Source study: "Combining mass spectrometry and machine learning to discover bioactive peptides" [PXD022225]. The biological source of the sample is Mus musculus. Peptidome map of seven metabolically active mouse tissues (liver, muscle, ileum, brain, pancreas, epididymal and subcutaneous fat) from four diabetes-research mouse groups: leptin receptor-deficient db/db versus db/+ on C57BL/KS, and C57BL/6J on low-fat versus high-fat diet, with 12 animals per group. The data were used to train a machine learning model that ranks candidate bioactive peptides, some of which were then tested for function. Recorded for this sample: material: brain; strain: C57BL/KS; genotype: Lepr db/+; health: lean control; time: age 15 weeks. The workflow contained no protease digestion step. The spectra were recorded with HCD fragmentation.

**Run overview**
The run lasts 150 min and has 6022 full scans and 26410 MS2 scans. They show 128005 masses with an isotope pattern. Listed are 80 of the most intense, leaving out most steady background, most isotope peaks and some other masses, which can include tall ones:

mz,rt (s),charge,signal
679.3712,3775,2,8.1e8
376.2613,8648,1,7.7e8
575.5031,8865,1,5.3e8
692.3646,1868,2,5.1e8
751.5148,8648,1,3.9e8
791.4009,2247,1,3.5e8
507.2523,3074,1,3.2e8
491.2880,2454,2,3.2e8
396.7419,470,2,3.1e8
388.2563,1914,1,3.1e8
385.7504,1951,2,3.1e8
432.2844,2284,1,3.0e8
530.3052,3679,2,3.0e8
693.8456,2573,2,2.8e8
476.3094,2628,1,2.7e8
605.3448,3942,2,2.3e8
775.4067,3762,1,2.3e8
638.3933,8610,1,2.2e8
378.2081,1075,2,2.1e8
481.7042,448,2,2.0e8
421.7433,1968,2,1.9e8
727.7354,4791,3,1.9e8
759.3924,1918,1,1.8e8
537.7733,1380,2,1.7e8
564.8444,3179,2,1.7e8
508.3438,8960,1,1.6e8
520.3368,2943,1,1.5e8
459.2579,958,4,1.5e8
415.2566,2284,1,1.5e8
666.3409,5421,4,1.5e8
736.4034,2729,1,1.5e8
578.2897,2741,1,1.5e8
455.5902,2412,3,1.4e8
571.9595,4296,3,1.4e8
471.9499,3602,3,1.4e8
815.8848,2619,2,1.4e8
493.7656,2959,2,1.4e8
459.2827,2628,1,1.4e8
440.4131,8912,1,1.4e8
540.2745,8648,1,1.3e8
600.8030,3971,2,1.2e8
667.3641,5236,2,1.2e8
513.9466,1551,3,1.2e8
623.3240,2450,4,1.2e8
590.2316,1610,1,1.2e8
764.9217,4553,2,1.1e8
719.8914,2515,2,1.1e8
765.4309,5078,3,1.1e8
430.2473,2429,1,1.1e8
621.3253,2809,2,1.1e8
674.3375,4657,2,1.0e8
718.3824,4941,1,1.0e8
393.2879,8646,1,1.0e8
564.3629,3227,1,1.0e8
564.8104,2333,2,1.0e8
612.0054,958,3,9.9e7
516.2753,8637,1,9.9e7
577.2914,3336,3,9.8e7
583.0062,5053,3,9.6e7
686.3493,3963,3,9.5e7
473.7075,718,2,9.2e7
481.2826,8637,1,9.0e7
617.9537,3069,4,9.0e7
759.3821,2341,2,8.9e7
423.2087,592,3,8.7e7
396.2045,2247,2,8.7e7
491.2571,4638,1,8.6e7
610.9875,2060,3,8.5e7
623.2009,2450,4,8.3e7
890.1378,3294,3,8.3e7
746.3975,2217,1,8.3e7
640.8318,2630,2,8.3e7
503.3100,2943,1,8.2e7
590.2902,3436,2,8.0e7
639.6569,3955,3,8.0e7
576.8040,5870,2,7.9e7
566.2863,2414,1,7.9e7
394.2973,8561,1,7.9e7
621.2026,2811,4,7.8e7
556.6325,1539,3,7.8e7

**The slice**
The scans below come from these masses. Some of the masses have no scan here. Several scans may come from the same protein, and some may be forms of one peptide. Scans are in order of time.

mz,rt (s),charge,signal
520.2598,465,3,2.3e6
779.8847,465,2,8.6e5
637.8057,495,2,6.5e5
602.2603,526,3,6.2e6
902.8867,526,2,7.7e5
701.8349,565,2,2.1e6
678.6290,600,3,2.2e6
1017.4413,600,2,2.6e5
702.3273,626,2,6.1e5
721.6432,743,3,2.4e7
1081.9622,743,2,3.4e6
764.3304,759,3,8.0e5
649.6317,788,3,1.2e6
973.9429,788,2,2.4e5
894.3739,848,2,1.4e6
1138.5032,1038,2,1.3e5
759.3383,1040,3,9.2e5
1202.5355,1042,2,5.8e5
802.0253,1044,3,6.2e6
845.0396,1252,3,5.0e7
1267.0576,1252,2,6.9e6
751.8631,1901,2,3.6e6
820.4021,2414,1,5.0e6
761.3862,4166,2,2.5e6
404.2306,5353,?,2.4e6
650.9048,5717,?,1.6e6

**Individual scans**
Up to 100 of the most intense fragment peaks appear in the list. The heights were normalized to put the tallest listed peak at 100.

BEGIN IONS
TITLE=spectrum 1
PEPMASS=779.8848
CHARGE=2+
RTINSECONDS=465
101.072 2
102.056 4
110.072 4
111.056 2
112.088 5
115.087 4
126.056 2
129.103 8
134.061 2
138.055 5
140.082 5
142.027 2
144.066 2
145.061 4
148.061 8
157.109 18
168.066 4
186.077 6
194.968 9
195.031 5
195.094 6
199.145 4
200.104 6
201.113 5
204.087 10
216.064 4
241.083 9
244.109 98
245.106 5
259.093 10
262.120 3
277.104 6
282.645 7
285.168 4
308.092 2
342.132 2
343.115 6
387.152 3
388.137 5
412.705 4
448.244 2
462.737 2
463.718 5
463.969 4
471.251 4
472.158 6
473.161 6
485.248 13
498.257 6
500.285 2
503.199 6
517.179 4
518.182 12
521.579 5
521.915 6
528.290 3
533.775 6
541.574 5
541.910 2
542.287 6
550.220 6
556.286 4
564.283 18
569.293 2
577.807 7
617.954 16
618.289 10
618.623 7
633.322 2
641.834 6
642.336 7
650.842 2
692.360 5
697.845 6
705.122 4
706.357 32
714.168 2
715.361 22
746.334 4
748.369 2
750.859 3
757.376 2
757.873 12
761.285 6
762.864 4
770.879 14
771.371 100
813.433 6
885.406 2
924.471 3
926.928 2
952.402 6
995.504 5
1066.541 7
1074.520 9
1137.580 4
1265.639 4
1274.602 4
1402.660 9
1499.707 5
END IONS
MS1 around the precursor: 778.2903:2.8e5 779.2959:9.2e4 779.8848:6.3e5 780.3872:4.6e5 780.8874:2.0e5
Peak labels: 148.061 y1, 277.104 y2, 746.334 y7, 1074.520 y10, 1274.602 y12, 1402.660 y13, 285.168 b2, 485.248 b4, 556.286 b5, 813.433 b7, 471.251 b8(2+), 542.287 b10(2+), 577.807 b11(2+), 641.834 b12(2+), 706.357 b13(2+), 259.093 y2-18, 387.152 y3-18, 388.137 y3-17, 885.406 y8-17, 924.471 b8-17, 462.737 b8-17(2+), 995.504 b9-17, 498.257 b9-17(2+), 1066.541 b10-17, 533.775 b10-17(2+), 1137.580 b11-17, 569.293 b11-17(2+), 1265.639 b12-17, 633.322 b12-17(2+), 697.845 b13-17(2+), 528.290 a5, 770.879 precursor-18(2+), 771.371 precursor-17(2+), 101.072 imm Q, 102.056 imm E, 112.088 imm R-17, 642.336 b12(2+) iso1
Rank 1: RQAEATRQAAAQEE
Match confidence: near certain
From: Neurosecretory protein VGF (Vgf, Q0VGU4)

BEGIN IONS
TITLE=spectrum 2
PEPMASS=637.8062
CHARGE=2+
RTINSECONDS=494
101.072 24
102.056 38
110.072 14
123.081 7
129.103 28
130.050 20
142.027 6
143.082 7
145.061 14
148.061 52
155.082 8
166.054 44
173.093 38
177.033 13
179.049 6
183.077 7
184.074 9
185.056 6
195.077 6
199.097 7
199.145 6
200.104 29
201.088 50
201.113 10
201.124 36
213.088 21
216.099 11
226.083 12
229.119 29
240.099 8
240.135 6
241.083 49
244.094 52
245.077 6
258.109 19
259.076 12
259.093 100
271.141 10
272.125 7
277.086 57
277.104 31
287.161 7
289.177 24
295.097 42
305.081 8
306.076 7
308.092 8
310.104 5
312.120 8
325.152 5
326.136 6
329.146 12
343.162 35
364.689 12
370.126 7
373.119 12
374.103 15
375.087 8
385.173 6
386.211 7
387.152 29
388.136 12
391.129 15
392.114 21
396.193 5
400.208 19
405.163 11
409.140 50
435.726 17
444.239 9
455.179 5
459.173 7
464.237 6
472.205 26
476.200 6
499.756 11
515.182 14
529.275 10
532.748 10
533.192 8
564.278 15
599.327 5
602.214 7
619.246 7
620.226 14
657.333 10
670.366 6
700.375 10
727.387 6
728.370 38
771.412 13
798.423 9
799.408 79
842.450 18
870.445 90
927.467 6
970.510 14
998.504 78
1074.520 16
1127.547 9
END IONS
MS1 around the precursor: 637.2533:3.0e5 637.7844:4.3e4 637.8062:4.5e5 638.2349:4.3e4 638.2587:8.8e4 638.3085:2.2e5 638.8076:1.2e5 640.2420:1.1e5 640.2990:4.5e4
Relative to scan 1, this peptide measures about 284.16 Da lighter. The peaks in common include that scan's y1, y2 and y10. Moved by the same mass, divided by the ion's charge: scan 1's b4 to 201.088 (b2 here), b5 to 272.125 (b3 here), b7 to 529.275 (b5 here), b10(2+) to 400.208 (b8(2+) here), b11(2+) to 435.726 (b9(2+) here).
Peak labels: 148.061 y1, 277.104 y2, 405.163 y3, 476.200 y4, 1074.520 y10, 201.088 b2, 272.125 b3, 529.275 b5, 657.333 b6, 728.370 b7, 364.689 b7(2+), 799.408 b8, 400.208 b8(2+), 870.445 b9, 435.726 b9(2+), 998.504 b10, 499.756 b10(2+), 1127.547 b11, 564.278 b11(2+), 130.050 y1-18, 259.093 y2-18, 387.152 y3-18, 388.136 y3-17, 459.173 y4-17, 183.077 b2-18, 173.093 a2, 700.375 a7, 771.412 a8, 842.450 a9, 970.510 a10, 143.082 internal AA, 200.104 internal QA, 240.099 internal QE-18, 258.109 internal QE, 271.141 internal QAA, 329.146 internal AQE, 101.072 imm Q, 102.056 imm E
Rank 1: AEATRQAAAQEE
Match confidence: near certain
From: Neurosecretory protein VGF (Vgf, Q0VGU4)

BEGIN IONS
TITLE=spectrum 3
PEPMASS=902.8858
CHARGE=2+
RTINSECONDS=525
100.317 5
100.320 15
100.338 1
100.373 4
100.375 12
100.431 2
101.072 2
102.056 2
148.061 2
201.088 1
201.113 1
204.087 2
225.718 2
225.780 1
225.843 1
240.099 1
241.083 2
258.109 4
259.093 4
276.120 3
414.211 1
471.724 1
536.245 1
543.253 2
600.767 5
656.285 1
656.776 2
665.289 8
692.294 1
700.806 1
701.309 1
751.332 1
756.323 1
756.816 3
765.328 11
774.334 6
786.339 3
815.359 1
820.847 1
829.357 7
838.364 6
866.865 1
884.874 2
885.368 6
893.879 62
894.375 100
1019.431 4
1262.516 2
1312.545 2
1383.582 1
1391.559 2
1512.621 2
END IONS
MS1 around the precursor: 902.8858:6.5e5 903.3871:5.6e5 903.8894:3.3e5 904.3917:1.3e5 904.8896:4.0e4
Peak labels: 148.061 y1, 276.120 y2, 1019.431 y8, 1262.516 y10, 1391.559 y11, 774.334 y12(2+), 258.109 b2, 414.211 b3, 543.253 b4, 786.339 b6, 471.724 b7(2+), 536.245 b8(2+), 600.767 b9(2+), 665.289 b10(2+), 700.806 b11(2+), 765.328 b12(2+), 829.357 b13(2+), 259.093 y2-17, 240.099 b2-18, 241.083 b2-17, 1312.545 b10-17, 656.285 b10-18(2+), 656.776 b10-17(2+), 1383.582 b11-17, 692.294 b11-17(2+), 1512.621 b12-17, 756.323 b12-18(2+), 756.816 b12-17(2+), 820.847 b13-17(2+), 101.072 a1, 893.879 precursor-18(2+), 894.375 precursor-17(2+), 201.088 internal EA, 102.056 imm E, 701.309 b11(2+) iso1
Rank 1: QERENEREEEAEQE
Match confidence: near certain
From: Neurosecretory protein VGF (Vgf, Q0VGU4)

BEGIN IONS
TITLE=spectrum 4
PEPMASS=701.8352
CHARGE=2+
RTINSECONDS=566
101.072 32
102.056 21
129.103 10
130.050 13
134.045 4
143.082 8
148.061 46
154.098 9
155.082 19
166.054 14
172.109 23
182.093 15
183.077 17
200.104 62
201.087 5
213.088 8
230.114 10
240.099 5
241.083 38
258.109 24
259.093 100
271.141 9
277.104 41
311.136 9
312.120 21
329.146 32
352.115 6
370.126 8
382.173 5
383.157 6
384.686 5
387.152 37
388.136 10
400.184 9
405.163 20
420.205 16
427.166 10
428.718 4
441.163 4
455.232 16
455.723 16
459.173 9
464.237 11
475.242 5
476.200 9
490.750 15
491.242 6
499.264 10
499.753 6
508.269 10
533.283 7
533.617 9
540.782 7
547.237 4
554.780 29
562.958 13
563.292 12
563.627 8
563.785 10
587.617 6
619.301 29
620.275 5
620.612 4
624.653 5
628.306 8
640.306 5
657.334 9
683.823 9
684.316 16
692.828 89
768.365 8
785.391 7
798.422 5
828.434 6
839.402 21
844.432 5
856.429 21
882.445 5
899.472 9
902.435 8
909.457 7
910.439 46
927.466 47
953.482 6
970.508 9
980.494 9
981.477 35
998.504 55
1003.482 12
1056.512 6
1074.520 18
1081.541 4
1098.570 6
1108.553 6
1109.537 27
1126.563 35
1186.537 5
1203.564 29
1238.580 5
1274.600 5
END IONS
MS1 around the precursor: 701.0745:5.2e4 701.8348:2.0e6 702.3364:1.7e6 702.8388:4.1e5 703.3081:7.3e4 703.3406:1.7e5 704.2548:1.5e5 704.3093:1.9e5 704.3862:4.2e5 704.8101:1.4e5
Relative to scan 2, the neutral mass is about 128.06 Da heavier. Recurring here: scan 2's y1, y2, y3, y4 and y10. Moved by the same mass: that scan's b2 to 329.146 (b3 here), b3 to 400.184 (b4 here), b5 to 657.334 (b6 here), b6 to 785.391 (b7 here), b7 to 856.429 (b8 here).
Peak labels: 148.061 y1, 277.104 y2, 405.163 y3, 476.200 y4, 547.237 y5, 902.435 y8, 1003.482 y9, 1074.520 y10, 1203.564 y11, 1274.600 y12, 200.104 b2, 329.146 b3, 400.184 b4, 657.334 b6, 785.391 b7, 856.429 b8, 428.718 b8(2+), 927.466 b9, 464.237 b9(2+), 998.504 b10, 499.753 b10(2+), 1126.563 b11, 563.785 b11(2+), 628.306 b12(2+), 130.050 y1-18, 259.093 y2-18, 387.152 y3-18, 388.136 y3-17, 459.173 y4-17, 1056.512 y10-18, 1186.537 y11-17, 182.093 b2-18, 183.077 b2-17, 311.136 b3-18, 312.120 b3-17, 382.173 b4-18, 383.157 b4-17, 640.306 b6-17, 768.365 b7-17, 384.686 b7-17(2+), 839.402 b8-17, 420.205 b8-17(2+), 909.457 b9-18, 910.439 b9-17, 455.232 b9-18(2+), 455.723 b9-17(2+), 980.494 b10-18, 981.477 b10-17, 490.750 b10-18(2+), 491.242 b10-17(2+), 1108.553 b11-18, 1109.537 b11-17, 554.780 b11-18(2+), 1238.580 b12-17, 619.301 b12-18(2+), 101.072 a1, 172.109 a2, 828.434 a8, 899.472 a9, 970.508 a10, 1098.570 a11, 692.828 precursor-18(2+), 143.082 internal AA, 201.087 internal AE, 230.114 internal QE-28, 240.099 internal QE-18, 258.109 internal QE, 271.141 internal QAA, 102.056 imm E
Rank 1: QAEATRQAAAQEE
Match confidence: near certain
From: Neurosecretory protein VGF (Vgf, Q0VGU4)

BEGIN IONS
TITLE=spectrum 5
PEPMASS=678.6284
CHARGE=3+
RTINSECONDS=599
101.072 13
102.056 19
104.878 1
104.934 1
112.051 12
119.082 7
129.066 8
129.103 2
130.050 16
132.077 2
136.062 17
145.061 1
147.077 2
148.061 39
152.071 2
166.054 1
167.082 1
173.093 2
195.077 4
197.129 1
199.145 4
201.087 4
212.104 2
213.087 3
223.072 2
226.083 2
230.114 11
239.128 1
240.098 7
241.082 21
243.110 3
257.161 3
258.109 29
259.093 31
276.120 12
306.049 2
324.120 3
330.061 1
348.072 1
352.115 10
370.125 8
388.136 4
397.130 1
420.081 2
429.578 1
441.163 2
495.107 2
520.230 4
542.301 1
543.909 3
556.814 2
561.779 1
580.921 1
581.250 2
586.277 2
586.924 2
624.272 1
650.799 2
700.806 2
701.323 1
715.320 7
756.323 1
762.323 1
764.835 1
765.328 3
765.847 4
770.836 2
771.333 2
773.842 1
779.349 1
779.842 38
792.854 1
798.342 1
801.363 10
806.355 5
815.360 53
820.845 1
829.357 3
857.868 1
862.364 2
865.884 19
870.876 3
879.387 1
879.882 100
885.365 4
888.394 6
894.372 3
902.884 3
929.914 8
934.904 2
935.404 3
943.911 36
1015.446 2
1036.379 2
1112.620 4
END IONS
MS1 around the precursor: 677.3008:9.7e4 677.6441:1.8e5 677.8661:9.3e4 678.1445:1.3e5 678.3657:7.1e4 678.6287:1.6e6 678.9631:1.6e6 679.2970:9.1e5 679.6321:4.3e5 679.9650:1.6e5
Against scan 3, this peptide measures about 229.11 Da heavier. Shared peaks include scan 3's y1 and y2. Moved by the same mass, divided by the ion's charge: that scan's b6 to 1015.446 (b8 here), b7(2+) to 586.277 (b9(2+) here), b8(2+) to 650.799 (b10(2+) here), b9(2+) to 715.320 (b11(2+) here), b10(2+) to 779.842 (b12(2+) here).
Peak labels: 148.061 y1, 276.120 y2, 902.884 y14(2+), 230.114 b2, 1015.446 b8, 586.277 b9(2+), 650.799 b10(2+), 715.320 b11(2+), 779.842 b12(2+), 815.360 b13(2+), 879.882 b14(2+), 943.911 b15(2+), 130.050 y1-18, 258.109 y2-18, 259.093 y2-17, 388.136 y3-17, 765.328 y12-18(2+), 894.372 y14-17(2+), 212.104 b2-18, 213.087 b2-17, 770.836 b12-18(2+), 771.333 b12-17(2+), 806.355 b13-18(2+), 870.876 b14-18(2+), 934.904 b15-18(2+), 935.404 b15-17(2+), 173.093 internal EA-28, 201.087 internal EA, 101.072 imm Q, 102.056 imm E
Rank 1: TQQERENEREEEAEQE
Match confidence: near certain
From: Neurosecretory protein VGF (Vgf, Q0VGU4)

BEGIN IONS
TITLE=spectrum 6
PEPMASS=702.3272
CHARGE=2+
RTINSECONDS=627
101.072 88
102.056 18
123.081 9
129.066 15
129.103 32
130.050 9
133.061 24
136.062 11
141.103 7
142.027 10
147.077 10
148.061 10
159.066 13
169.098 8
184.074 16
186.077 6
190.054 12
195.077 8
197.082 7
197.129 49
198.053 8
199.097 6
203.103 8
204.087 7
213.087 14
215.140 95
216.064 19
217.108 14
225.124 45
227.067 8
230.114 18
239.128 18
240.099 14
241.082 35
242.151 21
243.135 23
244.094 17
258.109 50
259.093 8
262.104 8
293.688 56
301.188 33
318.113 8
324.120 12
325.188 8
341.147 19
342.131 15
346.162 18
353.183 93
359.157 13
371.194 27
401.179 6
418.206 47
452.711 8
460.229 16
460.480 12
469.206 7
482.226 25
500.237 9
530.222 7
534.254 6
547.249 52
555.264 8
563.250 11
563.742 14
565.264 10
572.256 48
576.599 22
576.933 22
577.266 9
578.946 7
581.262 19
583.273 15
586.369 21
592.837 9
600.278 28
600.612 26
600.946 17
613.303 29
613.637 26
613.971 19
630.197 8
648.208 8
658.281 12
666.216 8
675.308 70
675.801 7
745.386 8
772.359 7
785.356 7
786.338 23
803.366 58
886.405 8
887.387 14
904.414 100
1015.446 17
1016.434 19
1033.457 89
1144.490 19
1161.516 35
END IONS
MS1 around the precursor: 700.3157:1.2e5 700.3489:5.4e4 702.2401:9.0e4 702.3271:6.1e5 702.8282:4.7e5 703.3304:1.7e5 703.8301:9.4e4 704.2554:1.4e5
Peak labels: 133.061 y1, 262.104 y2, 418.206 y3, 547.249 y4, 675.308 y5, 803.366 y6, 904.414 y7, 452.711 y7(2+), 1033.457 y8, 1161.516 y9, 581.262 y9(2+), 243.135 b2, 371.194 b3, 500.237 b4, 244.094 y2-18, 401.179 y3-17, 530.222 y4-17, 658.281 y5-17, 785.356 y6-18, 786.338 y6-17, 886.405 y7-18, 887.387 y7-17, 1015.446 y8-18, 1016.434 y8-17, 1144.490 y9-17, 572.256 y9-18(2+), 225.124 b2-18, 353.183 b3-18, 482.226 b4-18, 583.273 b5-18, 102.056 a1, 215.140 a2, 230.114 internal TQ, 240.099 internal QE-18, 242.151 internal LQ, 258.109 internal QE, 341.147 internal QET-18, 359.157 internal QET, 101.072 imm Q
Rank 1: ELQETQQEREN
Match confidence: near certain
From: Neurosecretory protein VGF (Vgf, Q0VGU4)

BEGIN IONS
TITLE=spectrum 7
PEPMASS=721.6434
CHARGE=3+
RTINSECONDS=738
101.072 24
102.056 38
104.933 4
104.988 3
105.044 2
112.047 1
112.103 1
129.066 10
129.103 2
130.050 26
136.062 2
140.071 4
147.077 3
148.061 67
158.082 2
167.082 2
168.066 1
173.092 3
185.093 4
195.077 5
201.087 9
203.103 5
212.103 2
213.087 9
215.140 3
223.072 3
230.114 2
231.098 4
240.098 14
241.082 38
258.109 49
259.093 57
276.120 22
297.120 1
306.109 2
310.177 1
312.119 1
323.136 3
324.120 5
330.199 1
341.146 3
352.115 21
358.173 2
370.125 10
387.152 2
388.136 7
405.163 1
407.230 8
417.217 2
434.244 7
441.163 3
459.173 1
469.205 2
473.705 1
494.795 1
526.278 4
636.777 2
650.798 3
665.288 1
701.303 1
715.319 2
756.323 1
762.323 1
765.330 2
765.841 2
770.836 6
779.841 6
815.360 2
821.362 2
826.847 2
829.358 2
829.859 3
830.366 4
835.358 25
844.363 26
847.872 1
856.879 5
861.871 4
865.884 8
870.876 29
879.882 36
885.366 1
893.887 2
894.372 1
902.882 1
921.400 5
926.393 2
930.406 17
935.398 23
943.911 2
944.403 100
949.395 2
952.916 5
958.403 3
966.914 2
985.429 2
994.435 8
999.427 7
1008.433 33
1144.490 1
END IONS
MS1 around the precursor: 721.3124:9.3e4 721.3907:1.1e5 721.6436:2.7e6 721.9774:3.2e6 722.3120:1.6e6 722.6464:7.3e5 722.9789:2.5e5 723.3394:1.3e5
Against scan 5, this peptide measures about 129.05 Da heavier. Recurring here: scan 5's y1, y2 and y14(2+). Moved by the same mass, divided by the ion's charge: that scan's b8 to 1144.490 (b9 here), b9(2+) to 650.798 (b10(2+) here), b10(2+) to 715.319 (b11(2+) here), b11(2+) to 779.841 (b12(2+) here), b12(2+) to 844.363 (b13(2+) here).
Peak labels: 148.061 y1, 276.120 y2, 405.163 y3, 902.882 y14(2+), 966.914 y15(2+), 231.098 b2, 1144.490 b9, 650.798 b10(2+), 715.319 b11(2+), 779.841 b12(2+), 844.363 b13(2+), 879.882 b14(2+), 944.403 b15(2+), 1008.433 b16(2+), 130.050 y1-18, 258.109 y2-18, 259.093 y2-17, 387.152 y3-18, 388.136 y3-17, 459.173 y4-17, 765.330 y12-18(2+), 893.887 y14-18(2+), 894.372 y14-17(2+), 958.403 y15-17(2+), 213.087 b2-18, 341.146 b3-18, 469.205 b4-18, 770.836 b12-18(2+), 835.358 b13-18(2+), 870.876 b14-18(2+), 935.398 b15-18(2+), 999.427 b16-18(2+), 102.056 a1, 203.103 a2, 173.092 internal EA-28, 201.087 internal EA, 212.103 internal TQ-18, 230.114 internal TQ, 358.173 internal TQQ, 101.072 imm Q
Rank 1: ETQQERENEREEEAEQE
Match confidence: near certain
From: Neurosecretory protein VGF (Vgf, Q0VGU4)

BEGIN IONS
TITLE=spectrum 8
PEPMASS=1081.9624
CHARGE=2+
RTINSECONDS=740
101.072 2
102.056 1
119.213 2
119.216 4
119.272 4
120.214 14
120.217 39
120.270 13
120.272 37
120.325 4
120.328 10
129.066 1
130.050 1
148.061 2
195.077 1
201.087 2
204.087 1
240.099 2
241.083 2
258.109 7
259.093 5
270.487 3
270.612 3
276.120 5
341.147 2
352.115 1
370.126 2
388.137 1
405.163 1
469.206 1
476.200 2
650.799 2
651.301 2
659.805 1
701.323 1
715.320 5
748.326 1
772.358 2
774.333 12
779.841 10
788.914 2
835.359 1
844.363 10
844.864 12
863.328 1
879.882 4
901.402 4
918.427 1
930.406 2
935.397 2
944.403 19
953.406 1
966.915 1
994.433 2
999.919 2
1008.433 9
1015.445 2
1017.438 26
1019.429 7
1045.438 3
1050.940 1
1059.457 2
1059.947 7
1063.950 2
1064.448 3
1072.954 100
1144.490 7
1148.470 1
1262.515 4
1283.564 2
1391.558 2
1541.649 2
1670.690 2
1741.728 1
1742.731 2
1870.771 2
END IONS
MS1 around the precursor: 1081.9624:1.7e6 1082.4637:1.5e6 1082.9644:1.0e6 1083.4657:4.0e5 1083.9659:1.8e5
Same neutral mass as scan 7, in a different charge state and at about the same time. Shared peaks include scan 7's b13(2+), b14(2+), b15(2+), b16(2+), y1, y2, y3 and y15(2+).
Peak labels: 148.061 y1, 276.120 y2, 405.163 y3, 476.200 y4, 863.328 y7, 1019.429 y8, 1148.470 y9, 1262.515 y10, 1391.558 y11, 774.333 y12(2+), 966.915 y15(2+), 1017.438 y16(2+), 772.358 b6, 901.402 b7, 1015.445 b8, 1144.490 b9, 650.799 b10(2+), 715.320 b11(2+), 779.841 b12(2+), 844.363 b13(2+), 879.882 b14(2+), 944.403 b15(2+), 1008.433 b16(2+), 130.050 y1-18, 258.109 y2-18, 259.093 y2-17, 388.137 y3-17, 341.147 b3-18, 469.206 b4-18, 1283.564 b10-17, 1541.649 b12-17, 1670.690 b13-17, 835.359 b13-18(2+), 1741.728 b14-17, 1870.771 b15-17, 935.397 b15-18(2+), 999.919 b16-17(2+), 102.056 a1, 1072.954 precursor-18(2+), 201.087 internal EA, 101.072 imm Q, 651.301 b10(2+) iso1, 844.864 b13(2+) iso1, 1742.731 b14-17 iso1
Rank 1: ETQQERENEREEEAEQE
Match confidence: near certain
From: Neurosecretory protein VGF (Vgf, Q0VGU4)

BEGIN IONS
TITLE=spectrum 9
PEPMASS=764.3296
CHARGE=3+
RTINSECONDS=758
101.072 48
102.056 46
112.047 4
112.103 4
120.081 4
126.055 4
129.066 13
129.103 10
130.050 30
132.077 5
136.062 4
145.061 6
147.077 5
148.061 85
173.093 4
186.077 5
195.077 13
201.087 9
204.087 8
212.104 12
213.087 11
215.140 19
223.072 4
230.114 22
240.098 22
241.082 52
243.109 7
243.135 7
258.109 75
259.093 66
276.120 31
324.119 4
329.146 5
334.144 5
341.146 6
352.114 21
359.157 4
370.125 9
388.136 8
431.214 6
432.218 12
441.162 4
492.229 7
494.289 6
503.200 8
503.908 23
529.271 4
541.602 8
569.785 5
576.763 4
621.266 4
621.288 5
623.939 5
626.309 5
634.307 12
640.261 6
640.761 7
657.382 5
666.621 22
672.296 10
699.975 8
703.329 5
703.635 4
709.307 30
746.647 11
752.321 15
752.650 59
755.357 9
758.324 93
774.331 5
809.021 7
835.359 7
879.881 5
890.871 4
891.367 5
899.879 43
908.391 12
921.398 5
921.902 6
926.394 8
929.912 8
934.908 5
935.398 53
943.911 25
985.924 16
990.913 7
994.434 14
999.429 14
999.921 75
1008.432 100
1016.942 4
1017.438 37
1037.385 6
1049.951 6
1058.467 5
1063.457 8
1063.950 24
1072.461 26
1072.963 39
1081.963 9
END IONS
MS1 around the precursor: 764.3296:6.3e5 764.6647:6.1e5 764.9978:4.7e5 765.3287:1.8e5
Relative to scan 8, the neutral mass is about 128.06 Da heavier. The peaks in common include that scan's y1, y2, y12(2+) and y16(2+). Shifted by that mass, divided by the ion's charge: scan 8's b13(2+) to 908.391 (b14(2+) here), b14(2+) to 943.911 (b15(2+) here), b15(2+) to 1008.432 (b16(2+) here), b16(2+) to 1072.461 (b17(2+) here).
Peak labels: 148.061 y1, 276.120 y2, 774.331 y12(2+), 1017.438 y16(2+), 1081.963 y17(2+), 258.109 b2, 359.157 b3, 908.391 b14(2+), 943.911 b15(2+), 1008.432 b16(2+), 1072.461 b17(2+), 130.050 y1-18, 259.093 y2-17, 388.136 y3-17, 1072.963 y17-18(2+), 240.098 b2-18, 241.082 b2-17, 341.146 b3-18, 835.359 b13-17(2+), 899.879 b14-17(2+), 934.908 b15-18(2+), 935.398 b15-17(2+), 999.429 b16-18(2+), 999.921 b16-17(2+), 1063.457 b17-18(2+), 1063.950 b17-17(2+), 101.072 a1, 230.114 a2, 758.324 precursor-18(3+), 173.093 internal EA-28, 201.087 internal EA, 329.146 internal AEQ, 102.056 imm E
Rank 1: QETQQERENEREEEAEQE
Match confidence: very likely
From: Neurosecretory protein VGF (Vgf, Q0VGU4)

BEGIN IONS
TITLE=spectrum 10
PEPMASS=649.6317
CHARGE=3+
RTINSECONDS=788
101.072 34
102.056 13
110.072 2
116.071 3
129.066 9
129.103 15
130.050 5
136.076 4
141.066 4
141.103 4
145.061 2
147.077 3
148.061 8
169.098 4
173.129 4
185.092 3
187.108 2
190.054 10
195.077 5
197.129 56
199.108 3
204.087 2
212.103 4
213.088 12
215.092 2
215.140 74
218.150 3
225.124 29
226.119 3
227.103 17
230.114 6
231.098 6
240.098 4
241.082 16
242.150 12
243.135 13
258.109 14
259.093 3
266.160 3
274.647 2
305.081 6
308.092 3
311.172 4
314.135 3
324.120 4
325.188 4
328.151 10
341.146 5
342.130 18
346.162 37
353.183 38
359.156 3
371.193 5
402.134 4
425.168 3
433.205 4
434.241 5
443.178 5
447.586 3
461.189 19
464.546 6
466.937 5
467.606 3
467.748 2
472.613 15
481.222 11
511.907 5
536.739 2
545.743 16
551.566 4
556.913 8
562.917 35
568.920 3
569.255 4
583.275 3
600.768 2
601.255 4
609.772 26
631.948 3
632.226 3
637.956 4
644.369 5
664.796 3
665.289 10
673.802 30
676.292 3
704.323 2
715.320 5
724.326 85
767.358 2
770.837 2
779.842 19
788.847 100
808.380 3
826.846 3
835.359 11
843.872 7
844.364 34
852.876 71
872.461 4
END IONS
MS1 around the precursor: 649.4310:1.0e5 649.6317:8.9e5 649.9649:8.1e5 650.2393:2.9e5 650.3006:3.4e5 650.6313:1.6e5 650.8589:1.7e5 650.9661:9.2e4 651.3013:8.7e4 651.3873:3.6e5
Compared with scan 6, this peptide measures about 543.23 Da heavier. The peaks in common include scan 6's b2 and b3. Shifted by that mass, divided by the ion's charge: that scan's y1 to 676.292 (y5 here), y7(2+) to 724.326 (y11(2+) here), y9(2+) to 852.876 (y13(2+) here).
Peak labels: 148.061 y1, 433.205 y3, 676.292 y5, 481.222 y7(2+), 545.743 y8(2+), 609.772 y9(2+), 673.802 y10(2+), 724.326 y11(2+), 788.847 y12(2+), 852.876 y13(2+), 568.920 y13(3+), 243.135 b2, 371.193 b3, 130.050 y1-18, 259.093 y2-18, 536.739 y8-18(2+), 600.768 y9-18(2+), 601.255 y9-17(2+), 664.796 y10-18(2+), 665.289 y10-17(2+), 715.320 y11-18(2+), 779.842 y12-18(2+), 843.872 y13-18(2+), 844.364 y13-17(2+), 225.124 b2-18, 353.183 b3-18, 583.275 b5-18, 102.056 a1, 215.140 a2, 212.103 internal TQ-18, 213.088 internal ET-18, 230.114 internal TQ, 231.098 internal ET, 240.098 internal QE-18, 242.150 internal LQ, 258.109 internal QE, 341.146 internal QET-18, 359.156 internal QET, 101.072 imm Q, 569.255 y13(3+) iso1
Rank 1: ELQETQQERENEREE
Match confidence: near certain
From: Neurosecretory protein VGF (Vgf, Q0VGU4)

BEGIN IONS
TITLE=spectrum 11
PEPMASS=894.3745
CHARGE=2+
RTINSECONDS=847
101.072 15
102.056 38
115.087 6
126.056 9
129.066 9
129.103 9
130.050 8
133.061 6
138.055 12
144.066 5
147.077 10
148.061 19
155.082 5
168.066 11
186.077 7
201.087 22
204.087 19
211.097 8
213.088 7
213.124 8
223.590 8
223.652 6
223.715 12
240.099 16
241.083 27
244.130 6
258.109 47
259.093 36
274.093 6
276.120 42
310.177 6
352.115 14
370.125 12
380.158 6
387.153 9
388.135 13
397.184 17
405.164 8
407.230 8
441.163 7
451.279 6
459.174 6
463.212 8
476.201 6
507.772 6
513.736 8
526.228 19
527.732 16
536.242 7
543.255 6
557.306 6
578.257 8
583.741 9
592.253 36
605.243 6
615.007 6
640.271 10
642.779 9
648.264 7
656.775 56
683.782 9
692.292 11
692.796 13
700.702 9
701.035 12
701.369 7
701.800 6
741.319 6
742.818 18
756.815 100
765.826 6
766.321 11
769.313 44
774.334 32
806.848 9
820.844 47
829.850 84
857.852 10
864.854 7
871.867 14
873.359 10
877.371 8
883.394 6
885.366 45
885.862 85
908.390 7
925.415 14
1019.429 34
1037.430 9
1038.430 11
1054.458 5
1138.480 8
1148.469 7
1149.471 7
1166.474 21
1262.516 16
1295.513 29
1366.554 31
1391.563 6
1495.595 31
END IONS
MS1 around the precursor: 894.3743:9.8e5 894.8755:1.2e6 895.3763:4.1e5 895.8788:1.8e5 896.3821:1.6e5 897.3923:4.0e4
Against scan 3, this peptide measures about 17.02 Da lighter. Shared peaks include that scan's y1, y2, y8, y10, y11 and y12(2+). Shifted by that mass, divided by the ion's charge: that scan's b2 to 241.083, b3 to 397.184, b4 to 526.228, b6 to 769.313, b7(2+) to 463.212.
Peak labels: 148.061 y1, 276.120 y2, 405.164 y3, 476.201 y4, 605.243 y5, 1019.429 y8, 1148.469 y9, 1262.516 y10, 1391.563 y11, 774.334 y12(2+), 241.083 b2, 397.184 b3, 526.228 b4, 640.271 b5, 769.313 b6, 925.415 b7, 463.212 b7(2+), 1054.458 b8, 527.732 b8(2+), 592.253 b9(2+), 656.775 b10(2+), 692.292 b11(2+), 756.815 b12(2+), 820.844 b13(2+), 130.050 y1-18, 258.109 y2-18, 259.093 y2-17, 387.153 y3-18, 388.135 y3-17, 459.174 y4-17, 765.826 y12-17(2+), 829.850 y13-18(2+), 380.158 b3-17, 908.390 b7-17, 1037.430 b8-17, 1166.474 b9-17, 583.741 b9-17(2+), 1295.513 b10-17, 648.264 b10-17(2+), 1366.554 b11-17, 683.782 b11-17(2+), 1495.595 b12-17, 213.088 a2, 741.319 a6, 885.366 precursor-18(2+), 885.862 precursor-17(2+), 201.087 internal EA, 101.072 imm Q, 102.056 imm E, 692.796 b11(2+) iso1, 1038.430 b8-17 iso1, 1149.471 y9 iso1
Rank 1: (-17.03)-QERENEREEEAEQE
Match confidence: near certain
From: Neurosecretory protein VGF (Vgf, Q0VGU4)

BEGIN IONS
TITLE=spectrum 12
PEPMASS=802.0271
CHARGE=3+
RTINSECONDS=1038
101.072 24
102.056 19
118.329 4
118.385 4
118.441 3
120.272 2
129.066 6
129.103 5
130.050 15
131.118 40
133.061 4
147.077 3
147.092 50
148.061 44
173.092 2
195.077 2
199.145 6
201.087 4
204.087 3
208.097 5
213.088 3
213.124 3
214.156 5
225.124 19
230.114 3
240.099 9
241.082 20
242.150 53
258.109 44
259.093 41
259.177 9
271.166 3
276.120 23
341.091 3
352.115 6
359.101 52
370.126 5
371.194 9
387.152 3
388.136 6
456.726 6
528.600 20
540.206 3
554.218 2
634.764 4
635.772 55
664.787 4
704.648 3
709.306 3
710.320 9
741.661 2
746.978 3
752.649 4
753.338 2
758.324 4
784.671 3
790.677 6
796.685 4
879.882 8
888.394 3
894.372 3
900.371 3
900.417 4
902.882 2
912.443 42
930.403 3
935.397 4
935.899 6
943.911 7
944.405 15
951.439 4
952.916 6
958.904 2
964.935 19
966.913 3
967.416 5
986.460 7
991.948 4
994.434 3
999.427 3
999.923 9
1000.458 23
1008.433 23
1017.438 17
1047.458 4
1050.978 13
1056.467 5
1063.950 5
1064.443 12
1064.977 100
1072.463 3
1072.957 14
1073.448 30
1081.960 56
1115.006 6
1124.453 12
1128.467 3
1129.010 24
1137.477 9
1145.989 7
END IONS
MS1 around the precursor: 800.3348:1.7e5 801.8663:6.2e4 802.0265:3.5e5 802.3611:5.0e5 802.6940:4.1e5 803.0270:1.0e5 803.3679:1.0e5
Compared with scan 9, the neutral mass is about 113.09 Da heavier. Recurring here: that scan's y1, y2, y16(2+) and y17(2+). Shifted by that mass, divided by the ion's charge: scan 9's b2 to 371.194 (b3 here), b14(2+) to 964.935 (b15(2+) here), b15(2+) to 1000.458 (b16(2+) here), b16(2+) to 1064.977 (b17(2+) here), b17(2+) to 1129.010 (b18(2+) here).
Peak labels: 148.061 y1, 276.120 y2, 902.882 y14(2+), 966.913 y15(2+), 1017.438 y16(2+), 1081.960 y17(2+), 1145.989 y18(2+), 242.150 b2, 371.194 b3, 900.417 b14(2+), 964.935 b15(2+), 1000.458 b16(2+), 1064.977 b17(2+), 1129.010 b18(2+), 130.050 y1-18, 258.109 y2-18, 259.093 y2-17, 387.152 y3-18, 388.136 y3-17, 894.372 y14-17(2+), 1008.433 y16-18(2+), 1072.957 y17-18(2+), 1073.448 y17-17(2+), 1137.477 y18-17(2+), 225.124 b2-17, 991.948 b16-17(2+), 1056.467 b17-17(2+), 214.156 a2, 173.092 internal EA-28, 201.087 internal EA, 230.114 internal TQ, 101.072 imm Q, 102.056 imm E, 967.416 y15(2+) iso1
Rank 1: LQETQQERENEREEEAEQE
Match confidence: near certain
From: Neurosecretory protein VGF (Vgf, Q0VGU4)

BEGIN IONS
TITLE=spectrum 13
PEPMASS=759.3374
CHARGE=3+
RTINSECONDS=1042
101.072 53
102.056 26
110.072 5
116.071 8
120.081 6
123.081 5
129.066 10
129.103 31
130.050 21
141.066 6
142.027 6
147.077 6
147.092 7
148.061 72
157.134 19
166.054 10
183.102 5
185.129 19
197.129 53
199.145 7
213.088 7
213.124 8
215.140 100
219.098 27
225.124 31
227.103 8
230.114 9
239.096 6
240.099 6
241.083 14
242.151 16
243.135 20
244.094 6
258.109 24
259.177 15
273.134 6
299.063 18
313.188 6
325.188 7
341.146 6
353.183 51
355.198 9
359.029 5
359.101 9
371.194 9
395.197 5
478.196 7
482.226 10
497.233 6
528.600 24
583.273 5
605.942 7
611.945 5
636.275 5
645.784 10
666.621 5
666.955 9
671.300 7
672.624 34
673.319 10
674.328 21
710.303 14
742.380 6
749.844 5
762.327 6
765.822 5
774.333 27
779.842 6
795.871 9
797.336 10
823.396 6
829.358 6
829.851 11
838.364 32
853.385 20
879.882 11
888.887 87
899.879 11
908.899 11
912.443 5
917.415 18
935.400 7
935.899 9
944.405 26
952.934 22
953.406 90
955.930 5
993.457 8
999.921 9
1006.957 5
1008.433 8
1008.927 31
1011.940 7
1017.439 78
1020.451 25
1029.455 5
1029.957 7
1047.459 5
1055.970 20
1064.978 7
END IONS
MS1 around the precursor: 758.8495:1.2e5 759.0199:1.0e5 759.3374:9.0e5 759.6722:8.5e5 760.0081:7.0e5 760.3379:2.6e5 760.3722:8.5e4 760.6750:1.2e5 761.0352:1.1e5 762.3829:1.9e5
Relative to scan 10, this peptide measures about 329.12 Da heavier. The peaks in common include scan 10's b2, b3 and y1. Moved by the same mass, divided by the ion's charge: scan 10's y3 to 762.327 (y6 here), y7(2+) to 645.784 (y10(2+) here), y8(2+) to 710.303 (y11(2+) here), y9(2+) to 774.333 (y12(2+) here), y10(2+) to 838.364 (y13(2+) here).
Peak labels: 148.061 y1, 219.098 y2, 762.327 y6, 645.784 y10(2+), 710.303 y11(2+), 774.333 y12(2+), 838.364 y13(2+), 888.887 y14(2+), 953.406 y15(2+), 1017.439 y16(2+), 243.135 b2, 371.194 b3, 1029.455 b16(2+), 1064.978 b17(2+), 130.050 y1-18, 765.822 y12-17(2+), 829.358 y13-18(2+), 829.851 y13-17(2+), 879.882 y14-18(2+), 944.405 y15-18(2+), 1008.433 y16-18(2+), 1008.927 y16-17(2+), 225.124 b2-18, 353.183 b3-18, 482.226 b4-18, 583.273 b5-18, 955.930 b15-18(2+), 1020.451 b16-18(2+), 1055.970 b17-18(2+), 102.056 a1, 215.140 a2, 230.114 internal TQ, 240.099 internal QE-18, 242.151 internal LQ, 244.094 internal EN, 258.109 internal QE, 101.072 imm Q, 1029.957 b16(2+) iso1
Rank 1: ELQETQQERENEREEEAE
Match confidence: near certain
From: Neurosecretory protein VGF (Vgf, Q0VGU4)

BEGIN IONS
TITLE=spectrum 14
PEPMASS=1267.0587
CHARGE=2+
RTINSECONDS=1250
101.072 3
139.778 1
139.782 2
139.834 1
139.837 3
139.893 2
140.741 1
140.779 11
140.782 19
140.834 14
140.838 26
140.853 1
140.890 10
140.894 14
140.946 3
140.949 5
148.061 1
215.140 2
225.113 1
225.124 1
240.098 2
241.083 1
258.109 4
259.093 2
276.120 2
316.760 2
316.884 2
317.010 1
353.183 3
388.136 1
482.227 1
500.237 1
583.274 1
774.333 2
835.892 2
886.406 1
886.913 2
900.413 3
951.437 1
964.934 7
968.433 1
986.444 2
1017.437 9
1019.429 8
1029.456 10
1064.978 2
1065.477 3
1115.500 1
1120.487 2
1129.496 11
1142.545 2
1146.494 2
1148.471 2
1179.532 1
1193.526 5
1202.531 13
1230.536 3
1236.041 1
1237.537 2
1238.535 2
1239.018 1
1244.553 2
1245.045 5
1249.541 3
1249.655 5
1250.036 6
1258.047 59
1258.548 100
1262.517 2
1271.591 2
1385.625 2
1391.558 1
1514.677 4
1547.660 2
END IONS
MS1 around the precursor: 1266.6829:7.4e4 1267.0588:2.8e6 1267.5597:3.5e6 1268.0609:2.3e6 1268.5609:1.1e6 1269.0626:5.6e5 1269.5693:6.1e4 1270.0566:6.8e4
Relative to scan 12, the neutral mass is about 129.04 Da heavier. The peaks in common include scan 12's y1, y2 and y16(2+). Shifted by that mass, divided by the ion's charge: that scan's b3 to 500.237 (b4 here), b14(2+) to 964.934 (b15(2+) here), b15(2+) to 1029.456 (b16(2+) here), b16(2+) to 1064.978 (b17(2+) here), b17(2+) to 1129.496 (b18(2+) here).
Peak labels: 148.061 y1, 276.120 y2, 1019.429 y8, 1148.471 y9, 1262.517 y10, 1391.558 y11, 1547.660 y12, 774.333 y12(2+), 1017.437 y16(2+), 1202.531 y19(2+), 500.237 b4, 986.444 b8, 1142.545 b9, 1271.591 b10, 1385.625 b11, 1514.677 b12, 835.892 b13(2+), 900.413 b14(2+), 964.934 b15(2+), 1029.456 b16(2+), 1064.978 b17(2+), 1129.496 b18(2+), 1193.526 b19(2+), 258.109 y2-18, 259.093 y2-17, 388.136 y3-17, 225.124 b2-18, 353.183 b3-18, 482.227 b4-18, 583.274 b5-18, 968.433 b8-18, 1120.487 b18-18(2+), 215.140 a2, 1258.047 precursor-18(2+), 1258.548 precursor-17(2+), 101.072 imm Q, 1065.477 b17(2+) iso1
Rank 1: ELQETQQERENEREEEAEQE
Match confidence: near certain
From: Neurosecretory protein VGF (Vgf, Q0VGU4)

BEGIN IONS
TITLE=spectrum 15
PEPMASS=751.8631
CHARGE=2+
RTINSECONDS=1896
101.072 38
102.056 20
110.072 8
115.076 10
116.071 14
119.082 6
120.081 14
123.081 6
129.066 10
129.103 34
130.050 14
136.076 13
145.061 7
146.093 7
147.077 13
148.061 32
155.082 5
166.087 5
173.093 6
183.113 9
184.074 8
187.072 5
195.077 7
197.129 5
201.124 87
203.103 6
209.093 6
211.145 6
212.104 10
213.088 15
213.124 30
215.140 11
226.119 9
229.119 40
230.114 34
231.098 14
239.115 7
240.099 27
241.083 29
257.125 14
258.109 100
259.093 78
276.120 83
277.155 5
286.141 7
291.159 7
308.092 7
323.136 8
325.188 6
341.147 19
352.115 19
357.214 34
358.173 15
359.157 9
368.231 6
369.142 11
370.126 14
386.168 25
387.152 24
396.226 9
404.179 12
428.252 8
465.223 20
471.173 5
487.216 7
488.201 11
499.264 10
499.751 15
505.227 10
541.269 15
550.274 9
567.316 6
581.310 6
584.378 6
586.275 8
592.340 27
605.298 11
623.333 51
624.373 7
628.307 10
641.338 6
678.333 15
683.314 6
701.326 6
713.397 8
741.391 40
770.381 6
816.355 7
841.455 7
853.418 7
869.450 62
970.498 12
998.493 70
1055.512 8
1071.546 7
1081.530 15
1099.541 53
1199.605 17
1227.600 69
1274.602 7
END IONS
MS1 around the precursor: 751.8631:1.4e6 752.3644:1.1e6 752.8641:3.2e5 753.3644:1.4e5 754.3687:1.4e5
Peak labels: 148.061 y1, 276.120 y2, 404.179 y3, 505.227 y4, 1274.602 y11, 229.119 b2, 286.141 b3, 499.264 b5, 628.307 b6, 741.391 b7, 869.450 b8, 998.493 b9, 499.751 b9(2+), 1099.541 b10, 550.274 b10(2+), 1227.600 b11, 678.333 b12(2+), 130.050 y1-18, 258.109 y2-18, 259.093 y2-17, 386.168 y3-18, 387.152 y3-17, 487.216 y4-18, 488.201 y4-17, 1081.530 b10-18, 541.269 b10-18(2+), 605.298 b11-18(2+), 201.124 a2, 713.397 a7, 841.455 a8, 970.498 a9, 1071.546 a10, 1199.605 a11, 203.103 internal ET-28, 212.104 internal TQ-18, 213.088 internal ET-18, 230.114 internal TQ, 231.098 internal ET, 257.125 internal QQ, 341.147 internal QET-18, 358.173 internal TQQ, 359.157 internal QET, 101.072 imm Q, 102.056 imm E
Rank 1: DLGGRELQETQQE
Match confidence: near certain
From: Neurosecretory protein VGF (Vgf, Q0VGU4)

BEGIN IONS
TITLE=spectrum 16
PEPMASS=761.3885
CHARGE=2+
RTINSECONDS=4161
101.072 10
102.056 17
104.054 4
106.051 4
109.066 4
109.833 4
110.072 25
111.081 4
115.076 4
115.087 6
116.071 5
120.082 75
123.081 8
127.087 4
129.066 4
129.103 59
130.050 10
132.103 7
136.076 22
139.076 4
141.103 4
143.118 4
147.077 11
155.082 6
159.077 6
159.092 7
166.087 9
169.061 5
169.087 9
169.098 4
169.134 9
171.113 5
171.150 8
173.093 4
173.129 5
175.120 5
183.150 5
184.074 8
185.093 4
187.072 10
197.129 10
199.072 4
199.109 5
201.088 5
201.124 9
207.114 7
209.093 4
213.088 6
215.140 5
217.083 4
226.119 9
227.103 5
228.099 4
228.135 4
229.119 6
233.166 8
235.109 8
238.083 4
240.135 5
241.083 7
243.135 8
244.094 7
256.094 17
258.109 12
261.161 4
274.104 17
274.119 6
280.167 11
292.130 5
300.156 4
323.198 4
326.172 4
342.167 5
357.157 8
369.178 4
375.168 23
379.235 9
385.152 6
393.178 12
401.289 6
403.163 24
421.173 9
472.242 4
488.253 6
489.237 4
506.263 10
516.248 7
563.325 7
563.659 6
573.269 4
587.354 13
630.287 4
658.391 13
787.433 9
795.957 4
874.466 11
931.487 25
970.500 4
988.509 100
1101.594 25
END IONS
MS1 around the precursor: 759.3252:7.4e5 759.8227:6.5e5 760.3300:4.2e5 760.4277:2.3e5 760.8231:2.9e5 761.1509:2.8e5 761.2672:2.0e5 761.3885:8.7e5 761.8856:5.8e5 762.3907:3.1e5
Peak labels: 132.103 y1, 401.289 y3, 587.354 y5, 658.391 y6, 787.433 y7, 874.466 y8, 931.487 y9, 988.509 y10, 1101.594 y11, 187.072 b2, 274.104 b3, 421.173 b4, 970.500 y10-18, 169.061 b2-18, 256.094 b3-18, 403.163 b4-18, 516.248 b5-18, 573.269 b6-18, 630.287 b7-18, 102.056 a1, 159.077 a2, 393.178 a4, 101.072 internal AG-28, 129.066 internal AG, 143.118 internal LG-28, 171.113 internal LG, 173.093 internal EA-28, 199.072 internal SE-18, 201.088 internal EA, 207.114 internal SF-28, 217.083 internal SE, 228.135 internal LGG, 233.166 internal FL-28, 235.109 internal SF, 258.109 internal EAG, 261.161 internal FL, 274.119 internal GSF-18, 292.130 internal GSF, 120.082 imm F
Rank 1: EGSFLGGSEAGERLL
Match confidence: near certain
From: Neurosecretory protein VGF (Vgf, Q0VGU4)

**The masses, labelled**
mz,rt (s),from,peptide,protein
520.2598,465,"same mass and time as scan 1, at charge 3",RQAEATRQAAAQEE,Vgf
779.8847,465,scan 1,RQAEATRQAAAQEE,Vgf
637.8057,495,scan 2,AEATRQAAAQEE,Vgf
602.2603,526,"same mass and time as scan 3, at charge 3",QERENEREEEAEQE,Vgf
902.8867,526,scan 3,QERENEREEEAEQE,Vgf
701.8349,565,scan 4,QAEATRQAAAQEE,Vgf
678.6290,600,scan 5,TQQERENEREEEAEQE,Vgf
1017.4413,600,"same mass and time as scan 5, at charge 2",TQQERENEREEEAEQE,Vgf
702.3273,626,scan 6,ELQETQQEREN,Vgf
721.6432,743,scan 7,ETQQERENEREEEAEQE,Vgf
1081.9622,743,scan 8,ETQQERENEREEEAEQE,Vgf
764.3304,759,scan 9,QETQQERENEREEEAEQE,Vgf
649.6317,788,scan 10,ELQETQQERENEREE,Vgf
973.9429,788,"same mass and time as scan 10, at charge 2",ELQETQQERENEREE,Vgf
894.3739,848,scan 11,(-17.03)-QERENEREEEAEQE,Vgf
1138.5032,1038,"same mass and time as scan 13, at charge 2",ELQETQQERENEREEEAE,Vgf
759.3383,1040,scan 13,ELQETQQERENEREEEAE,Vgf
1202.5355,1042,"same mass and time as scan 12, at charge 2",LQETQQERENEREEEAEQE,Vgf
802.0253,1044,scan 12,LQETQQERENEREEEAEQE,Vgf
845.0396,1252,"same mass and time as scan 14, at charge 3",ELQETQQERENEREEEAEQE,Vgf
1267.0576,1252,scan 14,ELQETQQERENEREEEAEQE,Vgf
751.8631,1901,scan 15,DLGGRELQETQQE,Vgf
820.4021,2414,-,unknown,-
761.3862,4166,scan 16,EGSFLGGSEAGERLL,Vgf
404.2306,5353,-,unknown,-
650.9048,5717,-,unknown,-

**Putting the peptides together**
- Scans 1, 2, 3, 4, 5, 6, 7, 8, 9, 10, 11, 12, 13, 14, 15 and 16: 14 peptides of Neurosecretory protein VGF (Vgf, Q0VGU4). These scans cover residues 286-300, 312-325 and 348-372 of its 617 residues.